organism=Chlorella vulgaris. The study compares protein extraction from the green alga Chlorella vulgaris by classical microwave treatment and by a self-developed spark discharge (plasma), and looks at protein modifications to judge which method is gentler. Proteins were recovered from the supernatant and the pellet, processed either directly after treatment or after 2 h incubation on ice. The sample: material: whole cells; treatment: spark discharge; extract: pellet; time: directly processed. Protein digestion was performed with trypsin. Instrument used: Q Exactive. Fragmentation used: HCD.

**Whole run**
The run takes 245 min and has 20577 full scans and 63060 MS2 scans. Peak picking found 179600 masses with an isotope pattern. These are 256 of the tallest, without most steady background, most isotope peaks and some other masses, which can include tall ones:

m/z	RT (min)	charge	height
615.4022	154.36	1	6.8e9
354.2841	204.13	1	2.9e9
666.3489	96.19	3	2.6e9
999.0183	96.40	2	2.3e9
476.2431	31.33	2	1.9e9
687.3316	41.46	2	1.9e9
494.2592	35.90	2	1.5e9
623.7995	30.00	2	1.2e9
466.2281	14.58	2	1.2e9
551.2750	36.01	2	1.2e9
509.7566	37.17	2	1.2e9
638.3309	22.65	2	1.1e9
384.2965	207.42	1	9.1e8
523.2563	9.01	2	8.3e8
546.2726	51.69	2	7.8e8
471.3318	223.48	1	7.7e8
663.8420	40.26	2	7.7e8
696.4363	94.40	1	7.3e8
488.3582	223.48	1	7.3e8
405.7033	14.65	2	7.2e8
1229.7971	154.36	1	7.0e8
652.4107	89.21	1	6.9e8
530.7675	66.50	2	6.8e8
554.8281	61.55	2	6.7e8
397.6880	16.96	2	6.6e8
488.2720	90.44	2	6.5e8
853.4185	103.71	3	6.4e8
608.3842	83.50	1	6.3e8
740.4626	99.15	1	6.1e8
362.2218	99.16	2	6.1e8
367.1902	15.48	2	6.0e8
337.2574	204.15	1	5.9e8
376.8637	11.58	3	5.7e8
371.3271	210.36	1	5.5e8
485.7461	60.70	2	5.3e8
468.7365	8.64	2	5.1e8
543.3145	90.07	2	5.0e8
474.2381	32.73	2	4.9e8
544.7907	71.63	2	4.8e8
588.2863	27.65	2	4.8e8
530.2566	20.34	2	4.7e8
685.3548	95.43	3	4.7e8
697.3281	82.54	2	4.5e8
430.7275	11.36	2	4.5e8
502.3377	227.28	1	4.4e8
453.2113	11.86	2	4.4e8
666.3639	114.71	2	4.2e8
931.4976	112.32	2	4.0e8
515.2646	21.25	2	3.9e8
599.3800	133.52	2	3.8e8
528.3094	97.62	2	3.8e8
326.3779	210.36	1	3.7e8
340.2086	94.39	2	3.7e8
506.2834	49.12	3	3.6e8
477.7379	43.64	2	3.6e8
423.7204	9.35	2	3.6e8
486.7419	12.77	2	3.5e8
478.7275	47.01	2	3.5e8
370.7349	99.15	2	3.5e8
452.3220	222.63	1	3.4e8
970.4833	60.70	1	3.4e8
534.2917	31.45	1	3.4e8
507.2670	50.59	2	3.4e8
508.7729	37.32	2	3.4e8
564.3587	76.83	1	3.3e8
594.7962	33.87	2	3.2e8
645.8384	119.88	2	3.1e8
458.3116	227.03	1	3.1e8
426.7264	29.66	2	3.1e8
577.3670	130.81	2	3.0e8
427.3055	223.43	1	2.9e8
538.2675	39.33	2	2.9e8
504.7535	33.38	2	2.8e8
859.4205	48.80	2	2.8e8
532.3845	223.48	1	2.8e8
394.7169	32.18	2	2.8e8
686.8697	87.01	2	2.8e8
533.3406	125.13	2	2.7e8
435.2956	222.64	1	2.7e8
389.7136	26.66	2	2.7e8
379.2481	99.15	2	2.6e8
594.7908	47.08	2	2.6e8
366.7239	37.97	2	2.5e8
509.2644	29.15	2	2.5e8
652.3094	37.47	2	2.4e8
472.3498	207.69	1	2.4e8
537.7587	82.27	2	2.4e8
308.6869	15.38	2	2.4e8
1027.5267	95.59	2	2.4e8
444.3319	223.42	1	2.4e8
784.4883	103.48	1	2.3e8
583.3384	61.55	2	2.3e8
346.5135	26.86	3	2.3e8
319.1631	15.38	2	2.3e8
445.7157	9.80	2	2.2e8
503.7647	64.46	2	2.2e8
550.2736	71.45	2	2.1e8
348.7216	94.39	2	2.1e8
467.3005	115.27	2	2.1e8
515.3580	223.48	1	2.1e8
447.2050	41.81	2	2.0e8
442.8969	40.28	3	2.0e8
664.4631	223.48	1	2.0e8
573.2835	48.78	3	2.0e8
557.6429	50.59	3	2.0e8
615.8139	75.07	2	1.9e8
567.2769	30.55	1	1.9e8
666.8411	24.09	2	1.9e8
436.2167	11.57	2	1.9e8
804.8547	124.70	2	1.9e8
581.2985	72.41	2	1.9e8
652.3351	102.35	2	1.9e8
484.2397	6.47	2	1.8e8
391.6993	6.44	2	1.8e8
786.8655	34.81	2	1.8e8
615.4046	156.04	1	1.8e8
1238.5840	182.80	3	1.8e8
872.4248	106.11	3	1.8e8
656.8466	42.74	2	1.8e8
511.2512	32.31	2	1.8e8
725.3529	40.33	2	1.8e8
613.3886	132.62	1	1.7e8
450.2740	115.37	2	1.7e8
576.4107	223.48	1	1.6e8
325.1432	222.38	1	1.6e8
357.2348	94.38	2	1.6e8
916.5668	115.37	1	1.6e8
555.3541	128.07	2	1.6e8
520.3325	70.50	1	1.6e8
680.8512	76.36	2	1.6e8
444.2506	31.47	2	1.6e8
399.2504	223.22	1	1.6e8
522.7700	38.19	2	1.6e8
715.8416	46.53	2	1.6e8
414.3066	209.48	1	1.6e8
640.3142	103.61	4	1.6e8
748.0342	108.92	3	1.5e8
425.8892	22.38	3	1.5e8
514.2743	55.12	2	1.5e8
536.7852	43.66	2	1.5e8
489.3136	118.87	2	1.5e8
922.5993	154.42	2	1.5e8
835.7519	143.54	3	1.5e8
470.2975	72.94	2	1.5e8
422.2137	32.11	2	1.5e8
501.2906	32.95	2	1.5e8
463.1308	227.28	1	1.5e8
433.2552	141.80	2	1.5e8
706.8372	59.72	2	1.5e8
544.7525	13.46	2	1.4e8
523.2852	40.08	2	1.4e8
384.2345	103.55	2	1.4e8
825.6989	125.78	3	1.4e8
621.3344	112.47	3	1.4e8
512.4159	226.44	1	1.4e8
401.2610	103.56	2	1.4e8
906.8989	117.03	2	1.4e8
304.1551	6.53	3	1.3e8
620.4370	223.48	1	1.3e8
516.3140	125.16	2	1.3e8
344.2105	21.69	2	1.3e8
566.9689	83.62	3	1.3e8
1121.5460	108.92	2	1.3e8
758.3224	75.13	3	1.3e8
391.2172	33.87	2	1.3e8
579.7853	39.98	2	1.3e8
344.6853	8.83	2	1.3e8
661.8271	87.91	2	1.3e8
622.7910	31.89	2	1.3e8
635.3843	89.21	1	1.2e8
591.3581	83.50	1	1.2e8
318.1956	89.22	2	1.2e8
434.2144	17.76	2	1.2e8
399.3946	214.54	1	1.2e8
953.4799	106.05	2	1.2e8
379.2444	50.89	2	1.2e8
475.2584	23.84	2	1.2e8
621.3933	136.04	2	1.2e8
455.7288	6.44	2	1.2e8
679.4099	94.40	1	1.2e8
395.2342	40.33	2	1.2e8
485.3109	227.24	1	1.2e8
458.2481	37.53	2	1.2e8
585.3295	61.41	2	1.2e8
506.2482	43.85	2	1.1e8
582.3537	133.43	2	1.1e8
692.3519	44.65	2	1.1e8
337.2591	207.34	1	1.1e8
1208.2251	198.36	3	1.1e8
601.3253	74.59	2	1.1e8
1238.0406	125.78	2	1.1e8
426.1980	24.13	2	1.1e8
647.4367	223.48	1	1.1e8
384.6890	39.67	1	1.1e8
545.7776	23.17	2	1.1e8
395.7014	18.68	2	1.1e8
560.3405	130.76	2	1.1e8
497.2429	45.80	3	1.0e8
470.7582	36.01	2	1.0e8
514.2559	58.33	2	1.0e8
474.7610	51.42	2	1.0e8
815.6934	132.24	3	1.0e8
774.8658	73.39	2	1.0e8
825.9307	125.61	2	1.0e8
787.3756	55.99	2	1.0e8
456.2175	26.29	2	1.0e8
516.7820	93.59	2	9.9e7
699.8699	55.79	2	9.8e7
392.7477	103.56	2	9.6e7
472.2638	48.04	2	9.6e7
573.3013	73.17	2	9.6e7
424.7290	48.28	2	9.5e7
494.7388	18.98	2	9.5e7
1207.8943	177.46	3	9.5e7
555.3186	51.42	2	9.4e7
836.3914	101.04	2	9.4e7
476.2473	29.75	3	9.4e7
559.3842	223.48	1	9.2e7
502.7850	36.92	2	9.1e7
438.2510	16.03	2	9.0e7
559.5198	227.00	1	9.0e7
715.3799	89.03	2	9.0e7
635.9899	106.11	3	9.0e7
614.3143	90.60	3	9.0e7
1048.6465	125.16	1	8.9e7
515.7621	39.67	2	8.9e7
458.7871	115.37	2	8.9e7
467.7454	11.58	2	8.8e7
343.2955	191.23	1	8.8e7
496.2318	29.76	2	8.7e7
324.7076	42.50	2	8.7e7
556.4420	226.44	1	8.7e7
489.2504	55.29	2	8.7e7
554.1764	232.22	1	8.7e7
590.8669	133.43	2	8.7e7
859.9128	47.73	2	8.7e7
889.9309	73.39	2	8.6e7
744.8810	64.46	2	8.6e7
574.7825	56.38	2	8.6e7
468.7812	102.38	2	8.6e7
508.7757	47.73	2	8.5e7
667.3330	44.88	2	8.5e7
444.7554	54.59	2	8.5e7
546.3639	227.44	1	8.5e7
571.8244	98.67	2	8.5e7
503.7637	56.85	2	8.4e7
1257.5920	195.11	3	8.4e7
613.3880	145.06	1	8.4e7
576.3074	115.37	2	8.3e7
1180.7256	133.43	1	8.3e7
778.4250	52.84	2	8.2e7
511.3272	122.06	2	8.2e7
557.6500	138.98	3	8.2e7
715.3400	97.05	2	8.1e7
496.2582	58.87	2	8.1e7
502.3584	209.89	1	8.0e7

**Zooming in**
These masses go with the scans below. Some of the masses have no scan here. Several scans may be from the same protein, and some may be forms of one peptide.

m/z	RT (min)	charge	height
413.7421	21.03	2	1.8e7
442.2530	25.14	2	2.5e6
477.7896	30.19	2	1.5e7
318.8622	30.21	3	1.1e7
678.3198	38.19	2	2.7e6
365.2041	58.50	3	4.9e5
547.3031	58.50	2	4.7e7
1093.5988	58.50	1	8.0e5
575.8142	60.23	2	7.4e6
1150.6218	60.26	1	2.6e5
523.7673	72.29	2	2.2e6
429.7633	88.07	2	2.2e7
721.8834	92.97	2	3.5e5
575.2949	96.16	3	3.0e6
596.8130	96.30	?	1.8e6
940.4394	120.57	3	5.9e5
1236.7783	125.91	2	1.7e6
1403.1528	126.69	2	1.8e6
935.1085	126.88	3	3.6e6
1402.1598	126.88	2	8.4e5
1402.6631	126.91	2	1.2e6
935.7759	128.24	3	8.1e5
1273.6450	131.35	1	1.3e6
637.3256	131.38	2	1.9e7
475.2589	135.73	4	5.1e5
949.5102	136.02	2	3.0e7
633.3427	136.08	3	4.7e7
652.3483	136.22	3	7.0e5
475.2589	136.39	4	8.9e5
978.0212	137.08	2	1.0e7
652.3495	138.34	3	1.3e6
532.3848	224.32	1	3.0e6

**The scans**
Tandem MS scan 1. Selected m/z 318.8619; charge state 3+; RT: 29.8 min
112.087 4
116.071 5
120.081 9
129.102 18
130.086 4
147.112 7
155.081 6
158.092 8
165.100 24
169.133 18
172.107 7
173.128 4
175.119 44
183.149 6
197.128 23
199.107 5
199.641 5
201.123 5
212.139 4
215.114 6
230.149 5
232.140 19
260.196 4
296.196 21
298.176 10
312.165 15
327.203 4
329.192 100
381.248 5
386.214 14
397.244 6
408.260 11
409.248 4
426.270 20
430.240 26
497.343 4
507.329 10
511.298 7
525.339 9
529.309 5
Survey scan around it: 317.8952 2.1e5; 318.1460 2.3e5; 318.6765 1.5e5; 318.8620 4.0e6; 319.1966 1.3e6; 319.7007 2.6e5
Peaks accounted for: [(175.119, "y1"), (232.140, "y2"), (329.192, "y3"), (165.100, "y3++"), (430.240, "y4"), (529.309, "y5"), (230.149, "b2"), (327.203, "b3"), (426.270, "b4"), (525.339, "b5"), (158.092, "y1-NH3"), (215.114, "y2-NH3"), (312.165, "y3-NH3"), (511.298, "y5-H2O"), (212.139, "b2-H2O"), (408.260, "b4-H2O"), (409.248, "b4-NH3"), (507.329, "b5-H2O"), (497.343, "a5"), (155.081, "int. PG"), (169.133, "int. PV-CO"), (173.128, "int. VT-CO"), (197.128, "int. PV"), (199.107, "int. TP"), (201.123, "int. VT"), (296.196, "int. PVV"), (298.176, "int. TPV"), (397.244, "int. TPVV"), (112.087, "imm. R-NH3")]
Proposed peptide: KTPVVTPGR
Confidence: 99%

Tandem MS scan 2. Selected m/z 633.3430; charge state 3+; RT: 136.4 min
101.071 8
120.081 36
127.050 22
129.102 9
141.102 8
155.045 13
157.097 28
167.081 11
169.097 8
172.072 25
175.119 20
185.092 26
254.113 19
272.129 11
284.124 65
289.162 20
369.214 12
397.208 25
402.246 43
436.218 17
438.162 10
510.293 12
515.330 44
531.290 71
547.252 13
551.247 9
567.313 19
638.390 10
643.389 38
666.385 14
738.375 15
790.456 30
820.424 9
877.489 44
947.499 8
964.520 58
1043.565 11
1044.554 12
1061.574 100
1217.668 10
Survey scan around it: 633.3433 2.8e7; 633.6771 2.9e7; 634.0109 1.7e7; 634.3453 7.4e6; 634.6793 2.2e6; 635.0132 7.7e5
Peaks accounted for: [(175.119, "y1"), (289.162, "y2"), (402.246, "y3"), (515.330, "y4"), (643.389, "y5"), (790.456, "y6"), (877.489, "y7"), (964.520, "y8"), (1061.574, "y9"), (531.290, "y9++"), (1217.668, "y11"), (172.072, "b2"), (738.375, "b8"), (947.499, "y8-NH3"), (1043.565, "y9-H2O"), (1044.554, "y9-NH3"), (155.045, "b2-NH3"), (438.162, "b5-NH3"), (551.247, "b6-NH3"), (820.424, "b9-NH3"), (129.102, "int. GV-CO"), (141.102, "int. PA-CO"), (157.097, "int. GV"), (167.081, "int. PS-H2O"), (169.097, "int. PA"), (185.092, "int. PS"), (284.124, "int. PAD"), (397.208, "int. PADL"), (510.293, "int. PADLL"), (547.252, "int. PSSFQ"), (567.313, "int. PADLLG"), (101.071, "imm. Q"), (120.081, "imm. F")]
Proposed peptide: GNPADLLGVPSSFQILNR
Confidence: 99%

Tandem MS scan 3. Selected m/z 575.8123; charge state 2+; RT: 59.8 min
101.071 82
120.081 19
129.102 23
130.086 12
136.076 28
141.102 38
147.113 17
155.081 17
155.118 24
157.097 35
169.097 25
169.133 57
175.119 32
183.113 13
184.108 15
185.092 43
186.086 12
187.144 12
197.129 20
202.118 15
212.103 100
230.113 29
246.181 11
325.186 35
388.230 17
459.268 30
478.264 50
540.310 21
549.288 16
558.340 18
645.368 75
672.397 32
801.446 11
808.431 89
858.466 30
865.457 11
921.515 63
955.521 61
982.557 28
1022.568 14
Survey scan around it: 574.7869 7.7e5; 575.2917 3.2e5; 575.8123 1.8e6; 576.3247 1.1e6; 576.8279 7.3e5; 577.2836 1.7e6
Peaks accounted for: [(175.119, "y1"), (388.230, "y4"), (459.268, "y5"), (558.340, "y6"), (645.368, "y7"), (808.431, "y8"), (921.515, "y9"), (1022.568, "y10"), (230.113, "b2"), (212.103, "b2-H2O"), (325.186, "b3-H2O"), (101.071, "a1"), (202.118, "a2"), (129.102, "int. GV-CO"), (157.097, "int. GV"), (186.086, "int. AGG"), (136.076, "imm. Y")]
Proposed peptide: [Carbamidomethyl]-ATLYSVAGGVR
Confidence: 85%

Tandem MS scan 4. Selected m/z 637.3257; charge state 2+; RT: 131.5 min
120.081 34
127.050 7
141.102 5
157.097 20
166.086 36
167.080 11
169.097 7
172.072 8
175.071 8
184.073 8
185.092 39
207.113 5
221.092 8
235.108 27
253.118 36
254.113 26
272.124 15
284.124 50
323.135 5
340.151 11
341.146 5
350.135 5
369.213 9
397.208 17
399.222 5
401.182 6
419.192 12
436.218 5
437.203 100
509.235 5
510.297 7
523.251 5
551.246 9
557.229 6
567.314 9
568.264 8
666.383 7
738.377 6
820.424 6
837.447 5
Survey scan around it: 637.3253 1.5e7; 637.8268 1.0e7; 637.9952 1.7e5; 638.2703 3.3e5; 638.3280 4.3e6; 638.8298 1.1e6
Relative to scan 2, this peptide measures about 624.37 Da lighter. Recurring here: scan 2's b2 and b8. Moved by the same mass: that scan's y6 to 166.086 (y1 here), y7 to 253.118 (y2 here), y8 to 340.151 (y3 here), y9 to 437.203 (y4 here).
Peaks accounted for: [(166.086, "y1"), (253.118, "y2"), (340.151, "y3"), (437.203, "y4"), (172.072, "b2"), (738.377, "b8"), (837.447, "b9"), (235.108, "y2-H2O"), (419.192, "y4-H2O"), (323.135, "b4-NH3"), (551.246, "b6-NH3"), (820.424, "b9-NH3"), (141.102, "int. PA-CO"), (157.097, "int. GV"), (167.080, "int. PS-H2O"), (169.097, "int. PA"), (175.071, "int. SS"), (185.092, "int. PS"), (254.113, "int. PSS-H2O"), (272.124, "int. PSS"), (284.124, "int. PAD"), (397.208, "int. PADL"), (399.222, "int. DLLG"), (567.314, "int. PADLLG"), (120.081, "imm. F")]
Proposed peptide: GNPADLLGVPSSF
Confidence: 99%

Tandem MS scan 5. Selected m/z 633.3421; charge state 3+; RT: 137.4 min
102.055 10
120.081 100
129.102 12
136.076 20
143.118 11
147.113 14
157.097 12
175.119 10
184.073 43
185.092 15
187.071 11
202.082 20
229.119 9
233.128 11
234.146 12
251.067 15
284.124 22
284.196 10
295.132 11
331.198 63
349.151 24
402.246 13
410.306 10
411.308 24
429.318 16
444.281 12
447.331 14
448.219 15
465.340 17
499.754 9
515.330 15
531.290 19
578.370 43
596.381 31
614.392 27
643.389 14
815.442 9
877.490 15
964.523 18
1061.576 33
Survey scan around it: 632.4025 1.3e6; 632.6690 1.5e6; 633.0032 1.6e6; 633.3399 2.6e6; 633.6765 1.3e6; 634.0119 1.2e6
Same precursor as scan 2. Recurring here: that scan's y1, y3, y4, y5, y7, y8, y9 and y9++.
Peaks accounted for: [(175.119, "y1"), (402.246, "y3"), (515.330, "y4"), (643.389, "y5"), (877.490, "y7"), (964.523, "y8"), (1061.576, "y9"), (531.290, "y9++"), (284.124, "int. PAD"), (284.196, "int. LLG"), (120.081, "imm. F")]
Proposed peptide: GNPADLLGVPSSFQILNR
Confidence: 90%

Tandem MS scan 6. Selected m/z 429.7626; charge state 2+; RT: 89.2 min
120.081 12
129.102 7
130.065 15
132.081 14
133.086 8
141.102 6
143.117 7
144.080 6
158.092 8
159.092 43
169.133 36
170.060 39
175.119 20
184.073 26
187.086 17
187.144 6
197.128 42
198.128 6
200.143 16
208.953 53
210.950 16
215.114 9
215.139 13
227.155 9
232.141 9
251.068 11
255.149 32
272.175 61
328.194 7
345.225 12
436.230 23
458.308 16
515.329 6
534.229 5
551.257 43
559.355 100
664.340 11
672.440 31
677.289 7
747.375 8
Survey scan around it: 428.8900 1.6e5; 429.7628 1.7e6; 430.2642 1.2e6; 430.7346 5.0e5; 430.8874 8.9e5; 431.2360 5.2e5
Peaks accounted for: [(175.119, "y1"), (232.141, "y2"), (345.225, "y3"), (458.308, "y4"), (559.355, "y5"), (672.440, "y6"), (158.092, "y1-NH3"), (215.114, "y2-NH3"), (328.194, "y3-NH3"), (272.175, "a2"), (159.092, "imm. W")]
Proposed peptide: WITLIGR
Confidence: 99%

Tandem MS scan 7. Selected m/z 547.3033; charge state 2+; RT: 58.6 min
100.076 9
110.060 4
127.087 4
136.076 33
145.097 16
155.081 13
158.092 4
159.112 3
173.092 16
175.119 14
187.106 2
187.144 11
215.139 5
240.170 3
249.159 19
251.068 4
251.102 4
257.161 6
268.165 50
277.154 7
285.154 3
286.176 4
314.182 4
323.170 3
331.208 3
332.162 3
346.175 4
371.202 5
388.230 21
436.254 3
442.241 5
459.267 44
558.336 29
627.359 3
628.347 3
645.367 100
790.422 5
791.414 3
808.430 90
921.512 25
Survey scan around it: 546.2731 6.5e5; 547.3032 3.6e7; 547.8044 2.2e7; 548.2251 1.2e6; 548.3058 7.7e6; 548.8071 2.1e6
Against scan 3, the neutral mass is about 57.02 Da lighter. The peaks in common include that scan's y1, y4, y5, y6, y7, y8 and y9. Shifted by that mass: scan 3's b2 to 173.092.
Peaks accounted for: [(175.119, "y1"), (331.208, "y3"), (388.230, "y4"), (459.267, "y5"), (558.336, "y6"), (645.367, "y7"), (808.430, "y8"), (921.512, "y9"), (173.092, "b2"), (286.176, "b3"), (158.092, "y1-NH3"), (257.161, "y2-NH3"), (314.182, "y3-NH3"), (371.202, "y4-NH3"), (442.241, "y5-NH3"), (627.359, "y7-H2O"), (628.347, "y7-NH3"), (790.422, "y8-H2O"), (155.081, "b2-H2O"), (268.165, "b3-H2O"), (145.097, "a2"), (159.112, "int. SV-CO"), (187.106, "int. SV"), (187.144, "int. TL-CO"), (215.139, "int. TL"), (249.159, "int. LY-CO"), (251.102, "int. YS"), (277.154, "int. LY"), (285.154, "int. VAGG"), (136.076, "imm. Y")]
Proposed peptide: ATLYSVAGGVR
Confidence: 99%

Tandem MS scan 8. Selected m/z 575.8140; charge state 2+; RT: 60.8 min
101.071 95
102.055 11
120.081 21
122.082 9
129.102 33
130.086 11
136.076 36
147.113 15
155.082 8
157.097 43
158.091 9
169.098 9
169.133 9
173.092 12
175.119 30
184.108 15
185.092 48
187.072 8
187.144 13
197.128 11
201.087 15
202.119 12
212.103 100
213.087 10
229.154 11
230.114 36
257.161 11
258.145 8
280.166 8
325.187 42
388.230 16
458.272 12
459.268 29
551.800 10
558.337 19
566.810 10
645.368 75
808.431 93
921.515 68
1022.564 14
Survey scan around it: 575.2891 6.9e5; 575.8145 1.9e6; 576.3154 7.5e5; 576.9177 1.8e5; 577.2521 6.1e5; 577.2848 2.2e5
The same precursor as scan 3. Recurring here: that scan's y1, y4, y5, y6, y7, y8, y9 and y10.
Peaks accounted for: [(175.119, "y1"), (388.230, "y4"), (459.268, "y5"), (558.337, "y6"), (645.368, "y7"), (808.431, "y8"), (921.515, "y9"), (1022.564, "y10"), (230.114, "b2"), (158.091, "y1-NH3"), (257.161, "y2-NH3"), (212.103, "b2-H2O"), (325.187, "b3-H2O"), (101.071, "a1"), (202.119, "a2"), (566.810, "prec-H2O++"), (129.102, "int. GV-CO"), (157.097, "int. GV"), (258.145, "int. SVA"), (136.076, "imm. Y")]
Proposed peptide: [Carbamidomethyl]-ATLYSVAGGVR
Confidence: 85%

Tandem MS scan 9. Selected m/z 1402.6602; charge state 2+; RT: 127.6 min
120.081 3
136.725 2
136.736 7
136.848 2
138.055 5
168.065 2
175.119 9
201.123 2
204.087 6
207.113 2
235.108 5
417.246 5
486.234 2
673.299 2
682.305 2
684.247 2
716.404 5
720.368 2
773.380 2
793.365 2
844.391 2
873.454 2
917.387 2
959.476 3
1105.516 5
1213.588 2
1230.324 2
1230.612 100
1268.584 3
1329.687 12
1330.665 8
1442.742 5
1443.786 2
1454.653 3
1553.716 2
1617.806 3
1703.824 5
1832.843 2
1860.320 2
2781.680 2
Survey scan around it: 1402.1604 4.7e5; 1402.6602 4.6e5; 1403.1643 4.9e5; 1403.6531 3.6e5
Peaks accounted for: [(175.119, "y1"), (417.246, "y3"), (716.404, "y5"), (959.476, "y8"), (1230.612, "y11"), (1329.687, "y12"), (1442.742, "y13"), (235.108, "b2"), (1213.588, "y11-NH3"), (793.365, "b8-H2O"), (207.113, "a2"), (201.123, "int. LS"), (486.234, "int. GEWI"), (120.081, "imm. F")]
Proposed peptide: SFLSSSTTC[Carbamidomethyl]ESSSLVPSSGGEWILER with an M+1 precursor
Confidence: 90%

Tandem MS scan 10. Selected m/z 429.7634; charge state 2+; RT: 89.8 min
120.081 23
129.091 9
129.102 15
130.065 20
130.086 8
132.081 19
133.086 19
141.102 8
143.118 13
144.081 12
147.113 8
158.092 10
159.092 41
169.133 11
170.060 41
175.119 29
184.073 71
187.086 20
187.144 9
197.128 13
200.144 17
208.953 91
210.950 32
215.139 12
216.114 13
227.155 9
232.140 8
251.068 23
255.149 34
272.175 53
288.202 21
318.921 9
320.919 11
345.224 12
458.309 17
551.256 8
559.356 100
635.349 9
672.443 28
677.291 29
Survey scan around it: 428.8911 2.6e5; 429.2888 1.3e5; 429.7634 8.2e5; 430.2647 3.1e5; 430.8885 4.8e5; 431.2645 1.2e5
The same precursor as scan 6. Shared peaks include that scan's y1, y2, y3, y4, y5 and y6.
Peaks accounted for: [(175.119, "y1"), (232.140, "y2"), (345.224, "y3"), (458.309, "y4"), (559.356, "y5"), (672.443, "y6"), (158.092, "y1-NH3"), (272.175, "a2"), (159.092, "imm. W")]
Proposed peptide: WITLIGR
Confidence: 99%

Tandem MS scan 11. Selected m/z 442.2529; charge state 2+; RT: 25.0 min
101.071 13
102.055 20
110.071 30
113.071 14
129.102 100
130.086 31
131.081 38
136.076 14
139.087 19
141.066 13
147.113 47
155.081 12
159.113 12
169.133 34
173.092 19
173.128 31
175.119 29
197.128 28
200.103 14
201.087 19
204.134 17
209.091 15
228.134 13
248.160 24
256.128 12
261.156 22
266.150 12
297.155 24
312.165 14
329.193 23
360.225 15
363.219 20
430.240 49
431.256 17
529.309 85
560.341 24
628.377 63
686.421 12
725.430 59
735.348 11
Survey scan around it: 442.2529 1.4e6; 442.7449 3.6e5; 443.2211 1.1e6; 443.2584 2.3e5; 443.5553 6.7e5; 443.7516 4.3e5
Relative to scan 1, the neutral mass is about 71.07 Da lighter. The peaks in common include that scan's y1, y3, y4 and y5. Shifted by that mass: that scan's b3 to 256.128 (b2 here).
Peaks accounted for: [(175.119, "y1"), (329.193, "y3"), (430.240, "y4"), (529.309, "y5"), (628.377, "y6"), (725.430, "y7"), (363.219, "y7++"), (256.128, "b2"), (312.165, "y3-NH3"), (131.081, "a1"), (228.134, "a2")]
Proposed peptide: [Carbamidomethyl]-TPVVTPGR
Confidence: 85%

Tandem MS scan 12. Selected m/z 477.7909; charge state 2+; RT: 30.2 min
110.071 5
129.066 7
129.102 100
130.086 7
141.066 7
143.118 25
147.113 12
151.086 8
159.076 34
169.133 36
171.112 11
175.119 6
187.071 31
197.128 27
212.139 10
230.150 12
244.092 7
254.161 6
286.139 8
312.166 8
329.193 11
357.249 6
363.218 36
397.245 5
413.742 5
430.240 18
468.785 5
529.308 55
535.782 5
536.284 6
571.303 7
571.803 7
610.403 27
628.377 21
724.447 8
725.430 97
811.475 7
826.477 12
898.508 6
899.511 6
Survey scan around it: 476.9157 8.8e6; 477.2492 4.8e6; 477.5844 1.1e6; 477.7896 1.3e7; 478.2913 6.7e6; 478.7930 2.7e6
The same neutral mass as scan 1, in a different charge state and at about the same time. Recurring here: scan 1's b2, y1, y3, y4 and y5.
Peaks accounted for: [(175.119, "y1"), (329.193, "y3"), (430.240, "y4"), (529.308, "y5"), (628.377, "y6"), (725.430, "y7"), (363.218, "y7++"), (826.477, "y8"), (413.742, "y8++"), (230.150, "b2"), (312.166, "y3-NH3"), (212.139, "b2-H2O"), (468.785, "prec-H2O++"), (169.133, "int. PV-CO"), (197.128, "int. PV"), (397.245, "int. TPVV")]
Proposed peptide: KTPVVTPGR
Confidence: 99%

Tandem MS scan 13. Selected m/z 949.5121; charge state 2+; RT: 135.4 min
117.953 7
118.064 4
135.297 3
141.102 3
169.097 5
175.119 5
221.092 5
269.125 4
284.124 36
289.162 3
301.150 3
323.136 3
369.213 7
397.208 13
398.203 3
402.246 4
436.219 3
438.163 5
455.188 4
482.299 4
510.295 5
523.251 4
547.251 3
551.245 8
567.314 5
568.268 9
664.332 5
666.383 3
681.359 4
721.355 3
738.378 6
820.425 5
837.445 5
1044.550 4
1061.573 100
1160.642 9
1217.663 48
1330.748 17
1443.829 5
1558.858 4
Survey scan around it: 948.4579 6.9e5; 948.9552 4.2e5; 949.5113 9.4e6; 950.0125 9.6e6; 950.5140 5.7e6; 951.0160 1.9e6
The same neutral mass as scan 2, at another charge. Shared peaks include scan 2's b8, y1, y2, y3, y9 and y11.
Peaks accounted for: [(175.119, "y1"), (289.162, "y2"), (402.246, "y3"), (1061.573, "y9"), (1160.642, "y10"), (1217.663, "y11"), (1330.748, "y12"), (1443.829, "y13"), (1558.858, "y14"), (269.125, "b3"), (455.188, "b5"), (568.268, "b6"), (681.359, "b7"), (738.378, "b8"), (837.445, "b9"), (1044.550, "y9-NH3"), (323.136, "b4-NH3"), (438.163, "b5-NH3"), (551.245, "b6-NH3"), (664.332, "b7-NH3"), (721.355, "b8-NH3"), (820.425, "b9-NH3"), (141.102, "int. PA-CO"), (169.097, "int. PA"), (284.124, "int. PAD"), (397.208, "int. PADL"), (510.295, "int. PADLL"), (547.251, "int. PSSFQ"), (567.314, "int. PADLLG")]
Proposed peptide: GNPADLLGVPSSFQILNR
Confidence: 98%

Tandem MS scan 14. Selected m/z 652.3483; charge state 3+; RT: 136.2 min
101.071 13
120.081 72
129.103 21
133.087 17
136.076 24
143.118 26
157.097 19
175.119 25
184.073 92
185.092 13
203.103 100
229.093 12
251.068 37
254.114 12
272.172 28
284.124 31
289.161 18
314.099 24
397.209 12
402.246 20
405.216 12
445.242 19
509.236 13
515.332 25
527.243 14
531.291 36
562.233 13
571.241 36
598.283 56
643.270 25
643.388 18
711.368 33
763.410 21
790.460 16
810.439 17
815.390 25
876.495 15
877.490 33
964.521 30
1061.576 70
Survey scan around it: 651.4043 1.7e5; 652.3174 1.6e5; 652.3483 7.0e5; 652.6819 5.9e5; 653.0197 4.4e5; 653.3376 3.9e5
Relative to scan 13, the neutral mass is about 57.01 Da heavier. The peaks in common include scan 13's y1, y2, y3 and y9.
Peaks accounted for: [(175.119, "y1"), (289.161, "y2"), (402.246, "y3"), (515.332, "y4"), (643.388, "y5"), (790.460, "y6"), (877.490, "y7"), (964.521, "y8"), (1061.576, "y9"), (531.291, "y9++"), (229.093, "b2"), (284.124, "int. PAD"), (397.209, "int. PADL"), (101.071, "imm. Q"), (120.081, "imm. F")]
Proposed peptide: [Carbamidomethyl]-GNPADLLGVPSSFQILNR
Confidence: 65%

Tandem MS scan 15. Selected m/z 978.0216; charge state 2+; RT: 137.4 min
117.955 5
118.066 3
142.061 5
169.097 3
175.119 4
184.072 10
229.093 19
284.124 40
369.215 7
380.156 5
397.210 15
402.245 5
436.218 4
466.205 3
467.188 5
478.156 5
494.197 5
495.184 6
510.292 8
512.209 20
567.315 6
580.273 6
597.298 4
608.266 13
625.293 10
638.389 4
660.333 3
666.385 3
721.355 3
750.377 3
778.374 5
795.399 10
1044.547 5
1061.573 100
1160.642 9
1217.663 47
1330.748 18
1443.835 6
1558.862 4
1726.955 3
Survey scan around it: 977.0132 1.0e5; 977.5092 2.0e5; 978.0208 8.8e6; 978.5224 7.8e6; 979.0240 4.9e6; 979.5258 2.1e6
Peaks accounted for: [(175.119, "y1"), (402.245, "y3"), (1061.573, "y9"), (1160.642, "y10"), (1217.663, "y11"), (1330.748, "y12"), (1443.835, "y13"), (1558.862, "y14"), (1726.955, "y16"), (229.093, "b2"), (512.209, "b5"), (625.293, "b6"), (795.399, "b8"), (1044.547, "y9-NH3"), (380.156, "b4-NH3"), (494.197, "b5-H2O"), (495.184, "b5-NH3"), (608.266, "b6-NH3"), (721.355, "b7-NH3"), (778.374, "b8-NH3"), (597.298, "a6"), (169.097, "int. PA"), (284.124, "int. PAD"), (397.210, "int. PADL"), (510.292, "int. PADLL"), (567.315, "int. PADLLG"), (660.333, "int. PSSFQI")]
Proposed peptide: [Carbamidomethyl]-GNPADLLGVPSSFQILNR
Confidence: 25%

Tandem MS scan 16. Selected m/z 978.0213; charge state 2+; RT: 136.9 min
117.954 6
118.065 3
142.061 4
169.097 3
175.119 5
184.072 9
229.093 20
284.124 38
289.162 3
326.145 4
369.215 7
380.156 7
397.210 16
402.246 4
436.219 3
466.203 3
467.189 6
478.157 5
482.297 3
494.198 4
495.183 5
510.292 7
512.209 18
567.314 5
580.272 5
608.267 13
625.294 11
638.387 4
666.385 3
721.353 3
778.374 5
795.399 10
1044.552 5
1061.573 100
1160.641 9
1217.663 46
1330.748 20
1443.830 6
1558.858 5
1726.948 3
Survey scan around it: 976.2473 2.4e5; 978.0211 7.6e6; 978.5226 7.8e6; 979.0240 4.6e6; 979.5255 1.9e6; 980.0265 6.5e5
Peaks accounted for: [(175.119, "y1"), (289.162, "y2"), (402.246, "y3"), (1061.573, "y9"), (1160.641, "y10"), (1217.663, "y11"), (1330.748, "y12"), (1443.830, "y13"), (1558.858, "y14"), (1726.948, "y16"), (229.093, "b2"), (326.145, "b3"), (512.209, "b5"), (625.294, "b6"), (795.399, "b8"), (1044.552, "y9-NH3"), (380.156, "b4-NH3"), (494.198, "b5-H2O"), (495.183, "b5-NH3"), (608.267, "b6-NH3"), (721.353, "b7-NH3"), (778.374, "b8-NH3"), (169.097, "int. PA"), (284.124, "int. PAD"), (397.210, "int. PADL"), (510.292, "int. PADLL"), (567.314, "int. PADLLG")]
Proposed peptide: [Carbamidomethyl]-GNPADLLGVPSSFQILNR
Confidence: 30%

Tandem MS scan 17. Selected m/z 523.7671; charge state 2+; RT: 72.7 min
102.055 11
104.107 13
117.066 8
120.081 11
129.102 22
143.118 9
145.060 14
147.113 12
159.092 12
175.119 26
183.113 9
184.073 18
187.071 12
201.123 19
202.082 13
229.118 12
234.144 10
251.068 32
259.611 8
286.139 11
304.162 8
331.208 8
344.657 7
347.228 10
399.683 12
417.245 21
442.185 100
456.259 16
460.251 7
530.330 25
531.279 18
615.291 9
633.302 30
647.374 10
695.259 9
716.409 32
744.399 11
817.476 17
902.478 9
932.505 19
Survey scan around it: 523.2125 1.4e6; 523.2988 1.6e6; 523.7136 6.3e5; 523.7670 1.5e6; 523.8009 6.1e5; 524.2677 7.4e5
Peaks accounted for: [(175.119, "y1"), (304.162, "y2"), (417.245, "y3"), (530.330, "y4"), (716.409, "y5"), (902.478, "y7"), (145.060, "b2"), (202.082, "b3"), (184.073, "b3-H2O"), (117.066, "a2"), (102.055, "imm. E"), (159.092, "imm. W")]
Proposed peptide: SGGEWILER
Confidence: 99%

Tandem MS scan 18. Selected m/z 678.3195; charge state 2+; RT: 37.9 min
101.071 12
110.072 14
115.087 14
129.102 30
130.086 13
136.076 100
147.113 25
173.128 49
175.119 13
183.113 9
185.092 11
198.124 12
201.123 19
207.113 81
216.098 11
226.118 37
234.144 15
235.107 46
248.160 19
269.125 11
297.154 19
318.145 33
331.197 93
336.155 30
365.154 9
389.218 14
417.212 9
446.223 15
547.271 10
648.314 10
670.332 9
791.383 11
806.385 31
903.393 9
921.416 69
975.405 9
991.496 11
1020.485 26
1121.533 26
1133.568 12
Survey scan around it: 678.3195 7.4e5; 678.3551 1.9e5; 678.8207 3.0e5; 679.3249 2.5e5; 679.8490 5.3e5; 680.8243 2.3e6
Peaks accounted for: [(147.113, "y1"), (234.144, "y2"), (331.197, "y3"), (446.223, "y4"), (547.271, "y5"), (648.314, "y6"), (806.385, "y8"), (921.416, "y9"), (1020.485, "y10"), (1121.533, "y11"), (235.107, "b2"), (336.155, "b3"), (129.102, "y1-H2O"), (130.086, "y1-NH3"), (318.145, "b3-H2O"), (417.212, "b4-H2O"), (207.113, "a2"), (173.128, "int. TV-CO"), (183.113, "int. TV-H2O"), (185.092, "int. PS"), (201.123, "int. TV"), (136.076, "imm. Y")]
Proposed peptide: AYTVDGTTTDPSK
Confidence: 99%

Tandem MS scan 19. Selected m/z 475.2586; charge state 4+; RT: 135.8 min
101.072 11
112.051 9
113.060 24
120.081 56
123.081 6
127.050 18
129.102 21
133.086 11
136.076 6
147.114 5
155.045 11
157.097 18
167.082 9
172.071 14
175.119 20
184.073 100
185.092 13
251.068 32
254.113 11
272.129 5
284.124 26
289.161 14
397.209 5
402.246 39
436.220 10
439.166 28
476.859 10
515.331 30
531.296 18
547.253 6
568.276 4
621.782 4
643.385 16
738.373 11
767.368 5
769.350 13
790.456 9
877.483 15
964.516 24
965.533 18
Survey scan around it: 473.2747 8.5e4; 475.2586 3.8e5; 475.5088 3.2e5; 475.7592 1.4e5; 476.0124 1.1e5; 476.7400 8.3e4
The same neutral mass as scan 5, in a different charge state, but 2 min earlier. The peaks in common include that scan's y1, y3, y4, y5, y7, y8 and y9++.
Peaks accounted for: [(175.119, "y1"), (289.161, "y2"), (402.246, "y3"), (515.331, "y4"), (643.385, "y5"), (790.456, "y6"), (877.483, "y7"), (964.516, "y8"), (531.296, "y9++"), (172.071, "b2"), (568.276, "b6"), (738.373, "b8"), (155.045, "b2-NH3"), (129.102, "int. GV-CO"), (157.097, "int. GV"), (167.082, "int. PS-H2O"), (185.092, "int. PS"), (284.124, "int. PAD"), (397.209, "int. PADL"), (547.253, "int. PSSFQ"), (101.072, "imm. Q"), (120.081, "imm. F")]
Proposed peptide: GNPADLLGVPSSFQILNR
Confidence: 99%

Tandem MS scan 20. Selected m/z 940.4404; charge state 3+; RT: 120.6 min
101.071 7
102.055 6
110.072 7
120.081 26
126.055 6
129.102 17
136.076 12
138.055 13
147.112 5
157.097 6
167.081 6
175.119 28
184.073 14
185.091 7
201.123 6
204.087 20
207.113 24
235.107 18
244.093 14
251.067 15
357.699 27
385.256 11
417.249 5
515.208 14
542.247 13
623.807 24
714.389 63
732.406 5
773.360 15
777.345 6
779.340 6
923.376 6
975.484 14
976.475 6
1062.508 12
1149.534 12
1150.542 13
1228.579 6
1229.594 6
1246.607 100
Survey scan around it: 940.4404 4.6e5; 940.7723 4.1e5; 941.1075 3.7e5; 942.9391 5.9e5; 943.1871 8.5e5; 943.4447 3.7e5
Peaks accounted for: [(175.119, "y1"), (417.249, "y3"), (732.406, "y5"), (975.484, "y8"), (1062.508, "y9"), (1149.534, "y10"), (1246.607, "y11"), (623.807, "y11++"), (235.107, "b2"), (714.389, "y5-H2O"), (357.699, "y5-H2O++"), (1228.579, "y11-H2O"), (1229.594, "y11-NH3"), (207.113, "a2"), (157.097, "int. PS-CO"), (167.081, "int. PS-H2O"), (185.091, "int. PS"), (201.123, "int. LS"), (244.093, "int. GGE"), (515.208, "int. PSSGGE"), (102.055, "imm. E"), (120.081, "imm. F"), (1150.542, "y10 isotope")]
Proposed peptide: SFLSSSTTC[Carbamidomethyl]ESSSLVPSSGGEW[Oxidation]ILER
Confidence: 40%

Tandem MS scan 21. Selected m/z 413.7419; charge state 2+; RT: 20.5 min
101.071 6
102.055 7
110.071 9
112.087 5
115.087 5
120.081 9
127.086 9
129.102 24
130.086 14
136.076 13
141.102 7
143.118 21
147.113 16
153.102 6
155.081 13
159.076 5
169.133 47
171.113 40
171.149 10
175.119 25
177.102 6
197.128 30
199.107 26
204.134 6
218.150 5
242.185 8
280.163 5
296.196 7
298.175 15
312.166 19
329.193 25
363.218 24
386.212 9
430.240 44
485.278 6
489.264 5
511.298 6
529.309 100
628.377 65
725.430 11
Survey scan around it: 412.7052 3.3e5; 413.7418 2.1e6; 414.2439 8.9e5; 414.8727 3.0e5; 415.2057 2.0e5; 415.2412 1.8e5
Relative to scan 11, the neutral mass is about 57.02 Da lighter. Shared peaks include that scan's y1, y3, y4, y5, y6, y7 and y7++. Moved by the same mass: that scan's b2 to 199.107.
Peaks accounted for: [(175.119, "y1"), (329.193, "y3"), (430.240, "y4"), (529.309, "y5"), (628.377, "y6"), (725.430, "y7"), (363.218, "y7++"), (199.107, "b2"), (298.175, "b3"), (312.166, "y3-NH3"), (511.298, "y5-H2O"), (280.163, "b3-H2O"), (171.113, "a2"), (127.086, "int. PG-CO"), (155.081, "int. PG"), (169.133, "int. PV-CO"), (197.128, "int. PV"), (296.196, "int. PVV"), (112.087, "imm. R-NH3")]
Proposed peptide: TPVVTPGR
Confidence: 99%

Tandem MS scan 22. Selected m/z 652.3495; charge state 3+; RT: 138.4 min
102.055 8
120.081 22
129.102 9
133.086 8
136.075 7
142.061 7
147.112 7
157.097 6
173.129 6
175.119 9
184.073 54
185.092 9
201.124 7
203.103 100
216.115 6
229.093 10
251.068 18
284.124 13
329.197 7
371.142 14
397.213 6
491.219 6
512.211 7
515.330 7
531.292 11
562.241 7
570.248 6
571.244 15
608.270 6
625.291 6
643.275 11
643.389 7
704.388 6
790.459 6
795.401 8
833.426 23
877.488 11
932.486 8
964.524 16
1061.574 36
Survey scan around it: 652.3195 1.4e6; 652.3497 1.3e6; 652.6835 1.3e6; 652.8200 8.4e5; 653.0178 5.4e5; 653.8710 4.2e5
Relative to scan 13, the neutral mass is about 57.02 Da heavier. The peaks in common include that scan's y1 and y9. Shifted by that mass: that scan's b5 to 512.211, b6 to 625.291, b8 to 795.401.
Peaks accounted for: [(175.119, "y1"), (515.330, "y4"), (643.389, "y5"), (790.459, "y6"), (877.488, "y7"), (964.524, "y8"), (1061.574, "y9"), (531.292, "y9++"), (229.093, "b2"), (512.211, "b5"), (625.291, "b6"), (795.401, "b8"), (608.270, "b6-NH3"), (284.124, "int. PAD"), (120.081, "imm. F")]
Proposed peptide: [Carbamidomethyl]-GNPADLLGVPSSFQILNR
Confidence: 70%

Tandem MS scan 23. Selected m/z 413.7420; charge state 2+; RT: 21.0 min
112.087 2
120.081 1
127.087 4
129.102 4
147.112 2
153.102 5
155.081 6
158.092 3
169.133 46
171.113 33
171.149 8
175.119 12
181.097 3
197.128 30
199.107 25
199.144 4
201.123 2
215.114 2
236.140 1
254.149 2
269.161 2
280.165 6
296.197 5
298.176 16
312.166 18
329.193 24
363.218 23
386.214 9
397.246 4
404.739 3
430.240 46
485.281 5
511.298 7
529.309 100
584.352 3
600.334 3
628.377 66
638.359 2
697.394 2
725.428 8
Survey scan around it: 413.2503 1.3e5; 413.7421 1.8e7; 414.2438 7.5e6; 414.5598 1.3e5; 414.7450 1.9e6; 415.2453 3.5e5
Same precursor as scan 21. Shared peaks include scan 21's b3, y1, y3, y4, y5, y6, y7 and y7++.
Peaks accounted for: [(175.119, "y1"), (329.193, "y3"), (430.240, "y4"), (529.309, "y5"), (628.377, "y6"), (725.428, "y7"), (363.218, "y7++"), (199.107, "b2"), (298.176, "b3"), (397.246, "b4"), (158.092, "y1-NH3"), (215.114, "y2-NH3"), (312.166, "y3-NH3"), (511.298, "y5-H2O"), (181.097, "b2-H2O"), (280.165, "b3-H2O"), (171.113, "a2"), (404.739, "prec-H2O++"), (127.087, "int. PG-CO"), (155.081, "int. PG"), (169.133, "int. PV-CO"), (171.149, "int. VV-CO"), (197.128, "int. PV"), (199.144, "int. VV"), (201.123, "int. VT"), (296.197, "int. PVV"), (112.087, "imm. R-NH3")]
Proposed peptide: TPVVTPGR
Confidence: 99%

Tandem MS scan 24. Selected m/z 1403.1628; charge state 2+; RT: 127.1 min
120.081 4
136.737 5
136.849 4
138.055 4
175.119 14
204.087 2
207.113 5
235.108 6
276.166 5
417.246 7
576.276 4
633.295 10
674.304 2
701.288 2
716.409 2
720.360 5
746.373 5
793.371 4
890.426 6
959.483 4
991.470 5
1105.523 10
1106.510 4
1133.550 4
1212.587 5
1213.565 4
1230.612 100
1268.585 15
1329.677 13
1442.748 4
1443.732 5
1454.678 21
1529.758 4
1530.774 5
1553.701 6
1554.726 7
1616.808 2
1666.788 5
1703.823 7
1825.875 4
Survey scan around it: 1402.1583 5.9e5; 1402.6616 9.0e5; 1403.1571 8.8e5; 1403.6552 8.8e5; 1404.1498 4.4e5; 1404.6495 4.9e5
Peaks accounted for: [(175.119, "y1"), (417.246, "y3"), (716.409, "y5"), (959.483, "y8"), (1133.550, "y10"), (1230.612, "y11"), (1329.677, "y12"), (1442.748, "y13"), (1616.808, "y15"), (235.108, "b2"), (1212.587, "y11-H2O"), (793.371, "b8-H2O"), (207.113, "a2"), (120.081, "imm. F")]
Proposed peptide: SFLSSSTTC[Carbamidomethyl]ESSSLVPSSGGEWILER with an M+2 precursor
Confidence: 90%

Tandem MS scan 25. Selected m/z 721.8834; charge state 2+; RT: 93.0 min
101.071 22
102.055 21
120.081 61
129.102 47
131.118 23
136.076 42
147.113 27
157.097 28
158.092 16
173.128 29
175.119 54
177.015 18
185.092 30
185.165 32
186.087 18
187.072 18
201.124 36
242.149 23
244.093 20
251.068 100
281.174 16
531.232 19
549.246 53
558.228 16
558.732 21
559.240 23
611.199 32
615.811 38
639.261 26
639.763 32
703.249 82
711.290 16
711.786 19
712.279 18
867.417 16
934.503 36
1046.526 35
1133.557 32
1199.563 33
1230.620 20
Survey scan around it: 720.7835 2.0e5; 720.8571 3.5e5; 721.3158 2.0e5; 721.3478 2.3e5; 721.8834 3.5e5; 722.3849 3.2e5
Peaks accounted for: [(175.119, "y1"), (1046.526, "y9"), (1133.557, "y10"), (1230.620, "y11"), (615.811, "y11++"), (158.092, "y1-NH3"), (185.165, "a2"), (102.055, "imm. E")]
Proposed peptide: LVPSSGGEWILER
Confidence: 80%

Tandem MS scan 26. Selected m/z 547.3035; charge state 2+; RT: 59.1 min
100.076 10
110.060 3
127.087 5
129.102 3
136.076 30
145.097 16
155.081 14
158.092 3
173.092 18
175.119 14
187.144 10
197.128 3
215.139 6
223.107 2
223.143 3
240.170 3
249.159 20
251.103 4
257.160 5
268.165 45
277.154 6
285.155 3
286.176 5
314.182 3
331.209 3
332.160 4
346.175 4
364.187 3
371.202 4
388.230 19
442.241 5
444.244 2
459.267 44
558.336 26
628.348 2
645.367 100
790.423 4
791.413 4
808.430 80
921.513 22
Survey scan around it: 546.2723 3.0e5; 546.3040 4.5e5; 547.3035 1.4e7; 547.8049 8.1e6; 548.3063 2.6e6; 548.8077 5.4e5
The same precursor as scan 7. The peaks in common include scan 7's y1, y3, y4, y5, y6, y7, y8 and y9.
Peaks accounted for: [(175.119, "y1"), (331.209, "y3"), (388.230, "y4"), (459.267, "y5"), (558.336, "y6"), (645.367, "y7"), (808.430, "y8"), (921.513, "y9"), (173.092, "b2"), (286.176, "b3"), (158.092, "y1-NH3"), (257.160, "y2-NH3"), (314.182, "y3-NH3"), (371.202, "y4-NH3"), (442.241, "y5-NH3"), (790.423, "y8-H2O"), (155.081, "b2-H2O"), (268.165, "b3-H2O"), (145.097, "a2"), (187.144, "int. TL-CO"), (197.128, "int. TL-H2O"), (215.139, "int. TL"), (223.107, "int. YS-CO"), (249.159, "int. LY-CO"), (251.103, "int. YS"), (277.154, "int. LY"), (285.155, "int. VAGG"), (346.175, "int. LYS-H2O"), (364.187, "int. LYS"), (136.076, "imm. Y")]
Proposed peptide: ATLYSVAGGVR
Confidence: 99%

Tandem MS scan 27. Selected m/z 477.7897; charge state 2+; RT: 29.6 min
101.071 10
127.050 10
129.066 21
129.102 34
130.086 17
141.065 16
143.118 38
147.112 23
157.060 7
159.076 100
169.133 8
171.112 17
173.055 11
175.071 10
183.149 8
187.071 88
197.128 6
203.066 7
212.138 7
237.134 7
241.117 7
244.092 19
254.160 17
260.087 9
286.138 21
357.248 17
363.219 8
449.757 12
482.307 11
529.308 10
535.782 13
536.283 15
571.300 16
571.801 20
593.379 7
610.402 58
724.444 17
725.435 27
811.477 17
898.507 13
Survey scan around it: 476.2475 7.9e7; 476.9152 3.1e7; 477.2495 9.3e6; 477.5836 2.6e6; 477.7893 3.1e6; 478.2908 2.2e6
Same precursor as scan 12. Recurring here: scan 12's y5, y7 and y7++.
Peaks accounted for: [(529.308, "y5"), (725.435, "y7"), (363.219, "y7++"), (212.138, "b2-H2O")]
Proposed peptide: KTPVVTPGR
Confidence: 55%

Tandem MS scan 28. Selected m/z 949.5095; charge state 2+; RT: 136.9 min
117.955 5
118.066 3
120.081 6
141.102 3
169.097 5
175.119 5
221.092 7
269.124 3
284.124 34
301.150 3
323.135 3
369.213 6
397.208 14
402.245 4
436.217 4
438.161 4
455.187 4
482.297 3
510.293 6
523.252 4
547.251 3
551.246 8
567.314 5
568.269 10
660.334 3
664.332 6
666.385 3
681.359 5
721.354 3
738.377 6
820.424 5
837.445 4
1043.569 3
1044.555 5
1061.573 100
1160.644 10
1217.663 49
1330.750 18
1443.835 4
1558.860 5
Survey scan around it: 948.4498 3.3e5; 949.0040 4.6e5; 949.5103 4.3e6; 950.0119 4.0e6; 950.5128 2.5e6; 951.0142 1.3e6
Same neutral mass as scan 5, at another charge and at about the same time. The peaks in common include that scan's y1, y3 and y9.
Peaks accounted for: [(175.119, "y1"), (402.245, "y3"), (1061.573, "y9"), (1160.644, "y10"), (1217.663, "y11"), (1330.750, "y12"), (1443.835, "y13"), (1558.860, "y14"), (269.124, "b3"), (455.187, "b5"), (568.269, "b6"), (681.359, "b7"), (738.377, "b8"), (837.445, "b9"), (1043.569, "y9-H2O"), (1044.555, "y9-NH3"), (323.135, "b4-NH3"), (438.161, "b5-NH3"), (551.246, "b6-NH3"), (664.332, "b7-NH3"), (721.354, "b8-NH3"), (820.424, "b9-NH3"), (141.102, "int. PA-CO"), (169.097, "int. PA"), (284.124, "int. PAD"), (397.208, "int. PADL"), (510.293, "int. PADLL"), (547.251, "int. PSSFQ"), (567.314, "int. PADLLG"), (660.334, "int. PSSFQI"), (120.081, "imm. F")]
Proposed peptide: GNPADLLGVPSSFQILNR
Confidence: 95%

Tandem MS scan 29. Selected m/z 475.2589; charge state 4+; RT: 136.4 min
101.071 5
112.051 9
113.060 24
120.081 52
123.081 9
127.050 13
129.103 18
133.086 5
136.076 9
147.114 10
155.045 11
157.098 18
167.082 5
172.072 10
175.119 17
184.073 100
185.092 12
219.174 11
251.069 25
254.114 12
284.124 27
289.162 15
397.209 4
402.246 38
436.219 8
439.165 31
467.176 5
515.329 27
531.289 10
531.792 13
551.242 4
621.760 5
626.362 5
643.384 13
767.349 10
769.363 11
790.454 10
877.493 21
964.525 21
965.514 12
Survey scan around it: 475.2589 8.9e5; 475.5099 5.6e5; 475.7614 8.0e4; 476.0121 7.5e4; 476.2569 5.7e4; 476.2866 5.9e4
The same neutral mass as scan 2, at another charge and at about the same time. Shared peaks include that scan's y2, y3, y4, y5, y6, y7, y8 and y9++.
Peaks accounted for: [(175.119, "y1"), (289.162, "y2"), (402.246, "y3"), (515.329, "y4"), (643.384, "y5"), (790.454, "y6"), (877.493, "y7"), (964.525, "y8"), (531.289, "y9++"), (172.072, "b2"), (626.362, "y5-NH3"), (155.045, "b2-NH3"), (551.242, "b6-NH3"), (284.124, "int. PAD"), (397.209, "int. PADL"), (101.071, "imm. Q"), (120.081, "imm. F"), (531.792, "y9++ isotope")]
Proposed peptide: GNPADLLGVPSSFQILNR
Confidence: 99%

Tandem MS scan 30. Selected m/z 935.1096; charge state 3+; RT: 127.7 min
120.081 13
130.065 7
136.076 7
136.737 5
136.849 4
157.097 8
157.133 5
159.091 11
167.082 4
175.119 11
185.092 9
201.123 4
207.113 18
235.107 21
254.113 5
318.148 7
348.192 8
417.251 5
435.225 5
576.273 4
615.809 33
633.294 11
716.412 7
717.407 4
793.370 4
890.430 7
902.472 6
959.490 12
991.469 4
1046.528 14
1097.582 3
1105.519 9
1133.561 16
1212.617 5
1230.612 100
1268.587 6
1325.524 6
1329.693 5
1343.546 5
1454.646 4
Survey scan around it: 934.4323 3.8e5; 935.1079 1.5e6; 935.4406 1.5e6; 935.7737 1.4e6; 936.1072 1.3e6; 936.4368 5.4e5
Compared with scan 17, this peptide measures about 1756.79 Da heavier. Recurring here: that scan's y1, y5 and y7.
Peaks accounted for: [(175.119, "y1"), (716.412, "y5"), (902.472, "y7"), (959.490, "y8"), (1046.528, "y9"), (1133.561, "y10"), (1230.612, "y11"), (615.809, "y11++"), (1329.693, "y12"), (235.107, "b2"), (348.192, "b3"), (435.225, "b4"), (793.370, "b8-H2O"), (1343.546, "b13-H2O"), (207.113, "a2"), (157.097, "int. PS-CO"), (167.082, "int. PS-H2O"), (185.092, "int. PS"), (201.123, "int. LS"), (120.081, "imm. F"), (159.091, "imm. W")]
Proposed peptide: SFLSSSTTC[Carbamidomethyl]ESSSLVPSSGGEWILER
Confidence: 90%

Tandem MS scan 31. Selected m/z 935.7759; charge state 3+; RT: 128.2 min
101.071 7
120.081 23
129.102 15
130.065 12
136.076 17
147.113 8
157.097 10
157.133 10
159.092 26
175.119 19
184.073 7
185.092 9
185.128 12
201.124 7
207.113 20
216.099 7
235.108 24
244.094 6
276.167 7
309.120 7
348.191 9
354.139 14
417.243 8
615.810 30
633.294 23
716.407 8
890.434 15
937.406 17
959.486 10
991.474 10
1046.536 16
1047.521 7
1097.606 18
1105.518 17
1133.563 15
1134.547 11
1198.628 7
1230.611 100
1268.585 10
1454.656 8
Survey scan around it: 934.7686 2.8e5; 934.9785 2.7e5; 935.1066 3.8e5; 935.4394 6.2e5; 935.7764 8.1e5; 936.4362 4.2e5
Peaks accounted for: [(175.119, "y1"), (417.243, "y3"), (716.407, "y5"), (959.486, "y8"), (1046.536, "y9"), (1133.563, "y10"), (1230.611, "y11"), (615.810, "y11++"), (235.108, "b2"), (348.191, "b3"), (207.113, "a2"), (157.097, "int. PS-CO"), (185.092, "int. PS"), (201.124, "int. LS"), (244.094, "int. GGE"), (120.081, "imm. F"), (159.092, "imm. W")]
Proposed peptide: SFLSSSTTC[Carbamidomethyl]ESSSLVPSSGGEWILER with an M+2 precursor
Confidence: 90%

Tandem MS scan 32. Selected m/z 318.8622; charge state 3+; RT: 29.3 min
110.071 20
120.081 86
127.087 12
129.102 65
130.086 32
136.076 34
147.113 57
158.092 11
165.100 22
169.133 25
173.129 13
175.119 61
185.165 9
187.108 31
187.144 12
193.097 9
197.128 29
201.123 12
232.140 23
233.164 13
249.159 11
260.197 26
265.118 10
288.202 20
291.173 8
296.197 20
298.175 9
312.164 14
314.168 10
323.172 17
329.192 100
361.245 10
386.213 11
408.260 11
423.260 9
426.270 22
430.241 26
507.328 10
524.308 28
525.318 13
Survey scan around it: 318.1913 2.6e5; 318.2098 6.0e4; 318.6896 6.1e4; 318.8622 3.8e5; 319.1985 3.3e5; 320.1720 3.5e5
The same precursor as scan 1. Recurring here: scan 1's b4, y1, y2, y3, y3++ and y4.
Peaks accounted for: [(175.119, "y1"), (232.140, "y2"), (329.192, "y3"), (165.100, "y3++"), (430.241, "y4"), (426.270, "b4"), (158.092, "y1-NH3"), (312.164, "y3-NH3"), (408.260, "b4-H2O"), (507.328, "b5-H2O"), (296.197, "int. PVV"), (298.175, "int. TPV")]
Proposed peptide: KTPVVTPGR
Confidence: 99%

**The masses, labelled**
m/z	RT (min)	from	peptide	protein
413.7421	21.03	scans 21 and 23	TPVVTPGR	Fibronectin type-III domain-containing protein (A0A9D4TK77)
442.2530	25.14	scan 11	[Carbamidomethyl]-TPVVTPGR	Fibronectin type-III domain-containing protein (A0A9D4TK77)
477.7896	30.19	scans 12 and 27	KTPVVTPGR	Fibronectin type-III domain-containing protein (A0A9D4TK77)
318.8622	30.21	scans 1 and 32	KTPVVTPGR	Fibronectin type-III domain-containing protein (A0A9D4TK77)
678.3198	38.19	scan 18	AYTVDGTTTDPSK	Fibronectin type-III domain-containing protein (A0A9D4TK77)
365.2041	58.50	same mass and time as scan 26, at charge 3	ATLYSVAGGVR	Fibronectin type-III domain-containing protein (A0A9D4TK77)
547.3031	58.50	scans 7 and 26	ATLYSVAGGVR	Fibronectin type-III domain-containing protein (A0A9D4TK77)
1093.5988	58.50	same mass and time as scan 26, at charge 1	ATLYSVAGGVR	Fibronectin type-III domain-containing protein (A0A9D4TK77)
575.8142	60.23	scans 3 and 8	[Carbamidomethyl]-ATLYSVAGGVR	Fibronectin type-III domain-containing protein (A0A9D4TK77)
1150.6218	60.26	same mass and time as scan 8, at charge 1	[Carbamidomethyl]-ATLYSVAGGVR	Fibronectin type-III domain-containing protein (A0A9D4TK77)
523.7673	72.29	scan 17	SGGEWILER	Fibronectin type-III domain-containing protein (A0A9D4TK77)
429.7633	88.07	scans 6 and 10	WITLIGR	a variant or close relative of Fibronectin type-III domain-containing protein (A0A9D4TK77)
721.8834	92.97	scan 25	LVPSSGGEWILER (uncertain)	Fibronectin type-III domain-containing protein (A0A9D4TK77), if the peptide is right
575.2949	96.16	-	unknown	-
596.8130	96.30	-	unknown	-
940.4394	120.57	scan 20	SFLSSSTTC[Carbamidomethyl]ESSSLVPSSGGEW[Oxidation]ILER (only a guess)	Fibronectin type-III domain-containing protein (A0A9D4TK77), if the peptide is right
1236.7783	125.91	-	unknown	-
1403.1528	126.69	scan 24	SFLSSSTTC[Carbamidomethyl]ESSSLVPSSGGEWILER with an M+2 precursor	Fibronectin type-III domain-containing protein (A0A9D4TK77)
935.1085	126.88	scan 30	SFLSSSTTC[Carbamidomethyl]ESSSLVPSSGGEWILER	Fibronectin type-III domain-containing protein (A0A9D4TK77)
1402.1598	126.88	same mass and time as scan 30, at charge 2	SFLSSSTTC[Carbamidomethyl]ESSSLVPSSGGEWILER	Fibronectin type-III domain-containing protein (A0A9D4TK77)
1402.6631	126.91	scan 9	SFLSSSTTC[Carbamidomethyl]ESSSLVPSSGGEWILER with an M+1 precursor	Fibronectin type-III domain-containing protein (A0A9D4TK77)
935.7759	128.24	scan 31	SFLSSSTTC[Carbamidomethyl]ESSSLVPSSGGEWILER with an M+2 precursor	Fibronectin type-III domain-containing protein (A0A9D4TK77)
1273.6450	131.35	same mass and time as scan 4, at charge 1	GNPADLLGVPSSF	Fibronectin type-III domain-containing protein (A0A9D4TK77)
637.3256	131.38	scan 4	GNPADLLGVPSSF	Fibronectin type-III domain-containing protein (A0A9D4TK77)
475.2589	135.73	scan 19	GNPADLLGVPSSFQILNR	Fibronectin type-III domain-containing protein (A0A9D4TK77)
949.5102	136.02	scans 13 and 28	GNPADLLGVPSSFQILNR	Fibronectin type-III domain-containing protein (A0A9D4TK77)
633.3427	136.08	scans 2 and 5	GNPADLLGVPSSFQILNR	Fibronectin type-III domain-containing protein (A0A9D4TK77)
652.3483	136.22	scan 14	[Carbamidomethyl]-GNPADLLGVPSSFQILNR (uncertain)	Fibronectin type-III domain-containing protein (A0A9D4TK77), if the peptide is right
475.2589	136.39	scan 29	GNPADLLGVPSSFQILNR	Fibronectin type-III domain-containing protein (A0A9D4TK77)
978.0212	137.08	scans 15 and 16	[Carbamidomethyl]-GNPADLLGVPSSFQILNR (only a guess)	Fibronectin type-III domain-containing protein (A0A9D4TK77), if the peptide is right
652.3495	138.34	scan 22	[Carbamidomethyl]-GNPADLLGVPSSFQILNR (uncertain)	Fibronectin type-III domain-containing protein (A0A9D4TK77), if the peptide is right
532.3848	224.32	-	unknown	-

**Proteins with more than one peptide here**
- Scans 1, 2, 3, 4, 5, 6, 7, 8, 9, 10, 11, 12, 13, 17, 18, 19, 21, 23, 24, 26, 28, 29, 30, 31 and 32: 9 peptides of Fibronectin type-III domain-containing protein (D9Q98_006320, A0A9D4TK77) or of its close relatives. Scans 14, 15, 16, 20, 22, 25 and 27 may belong here too.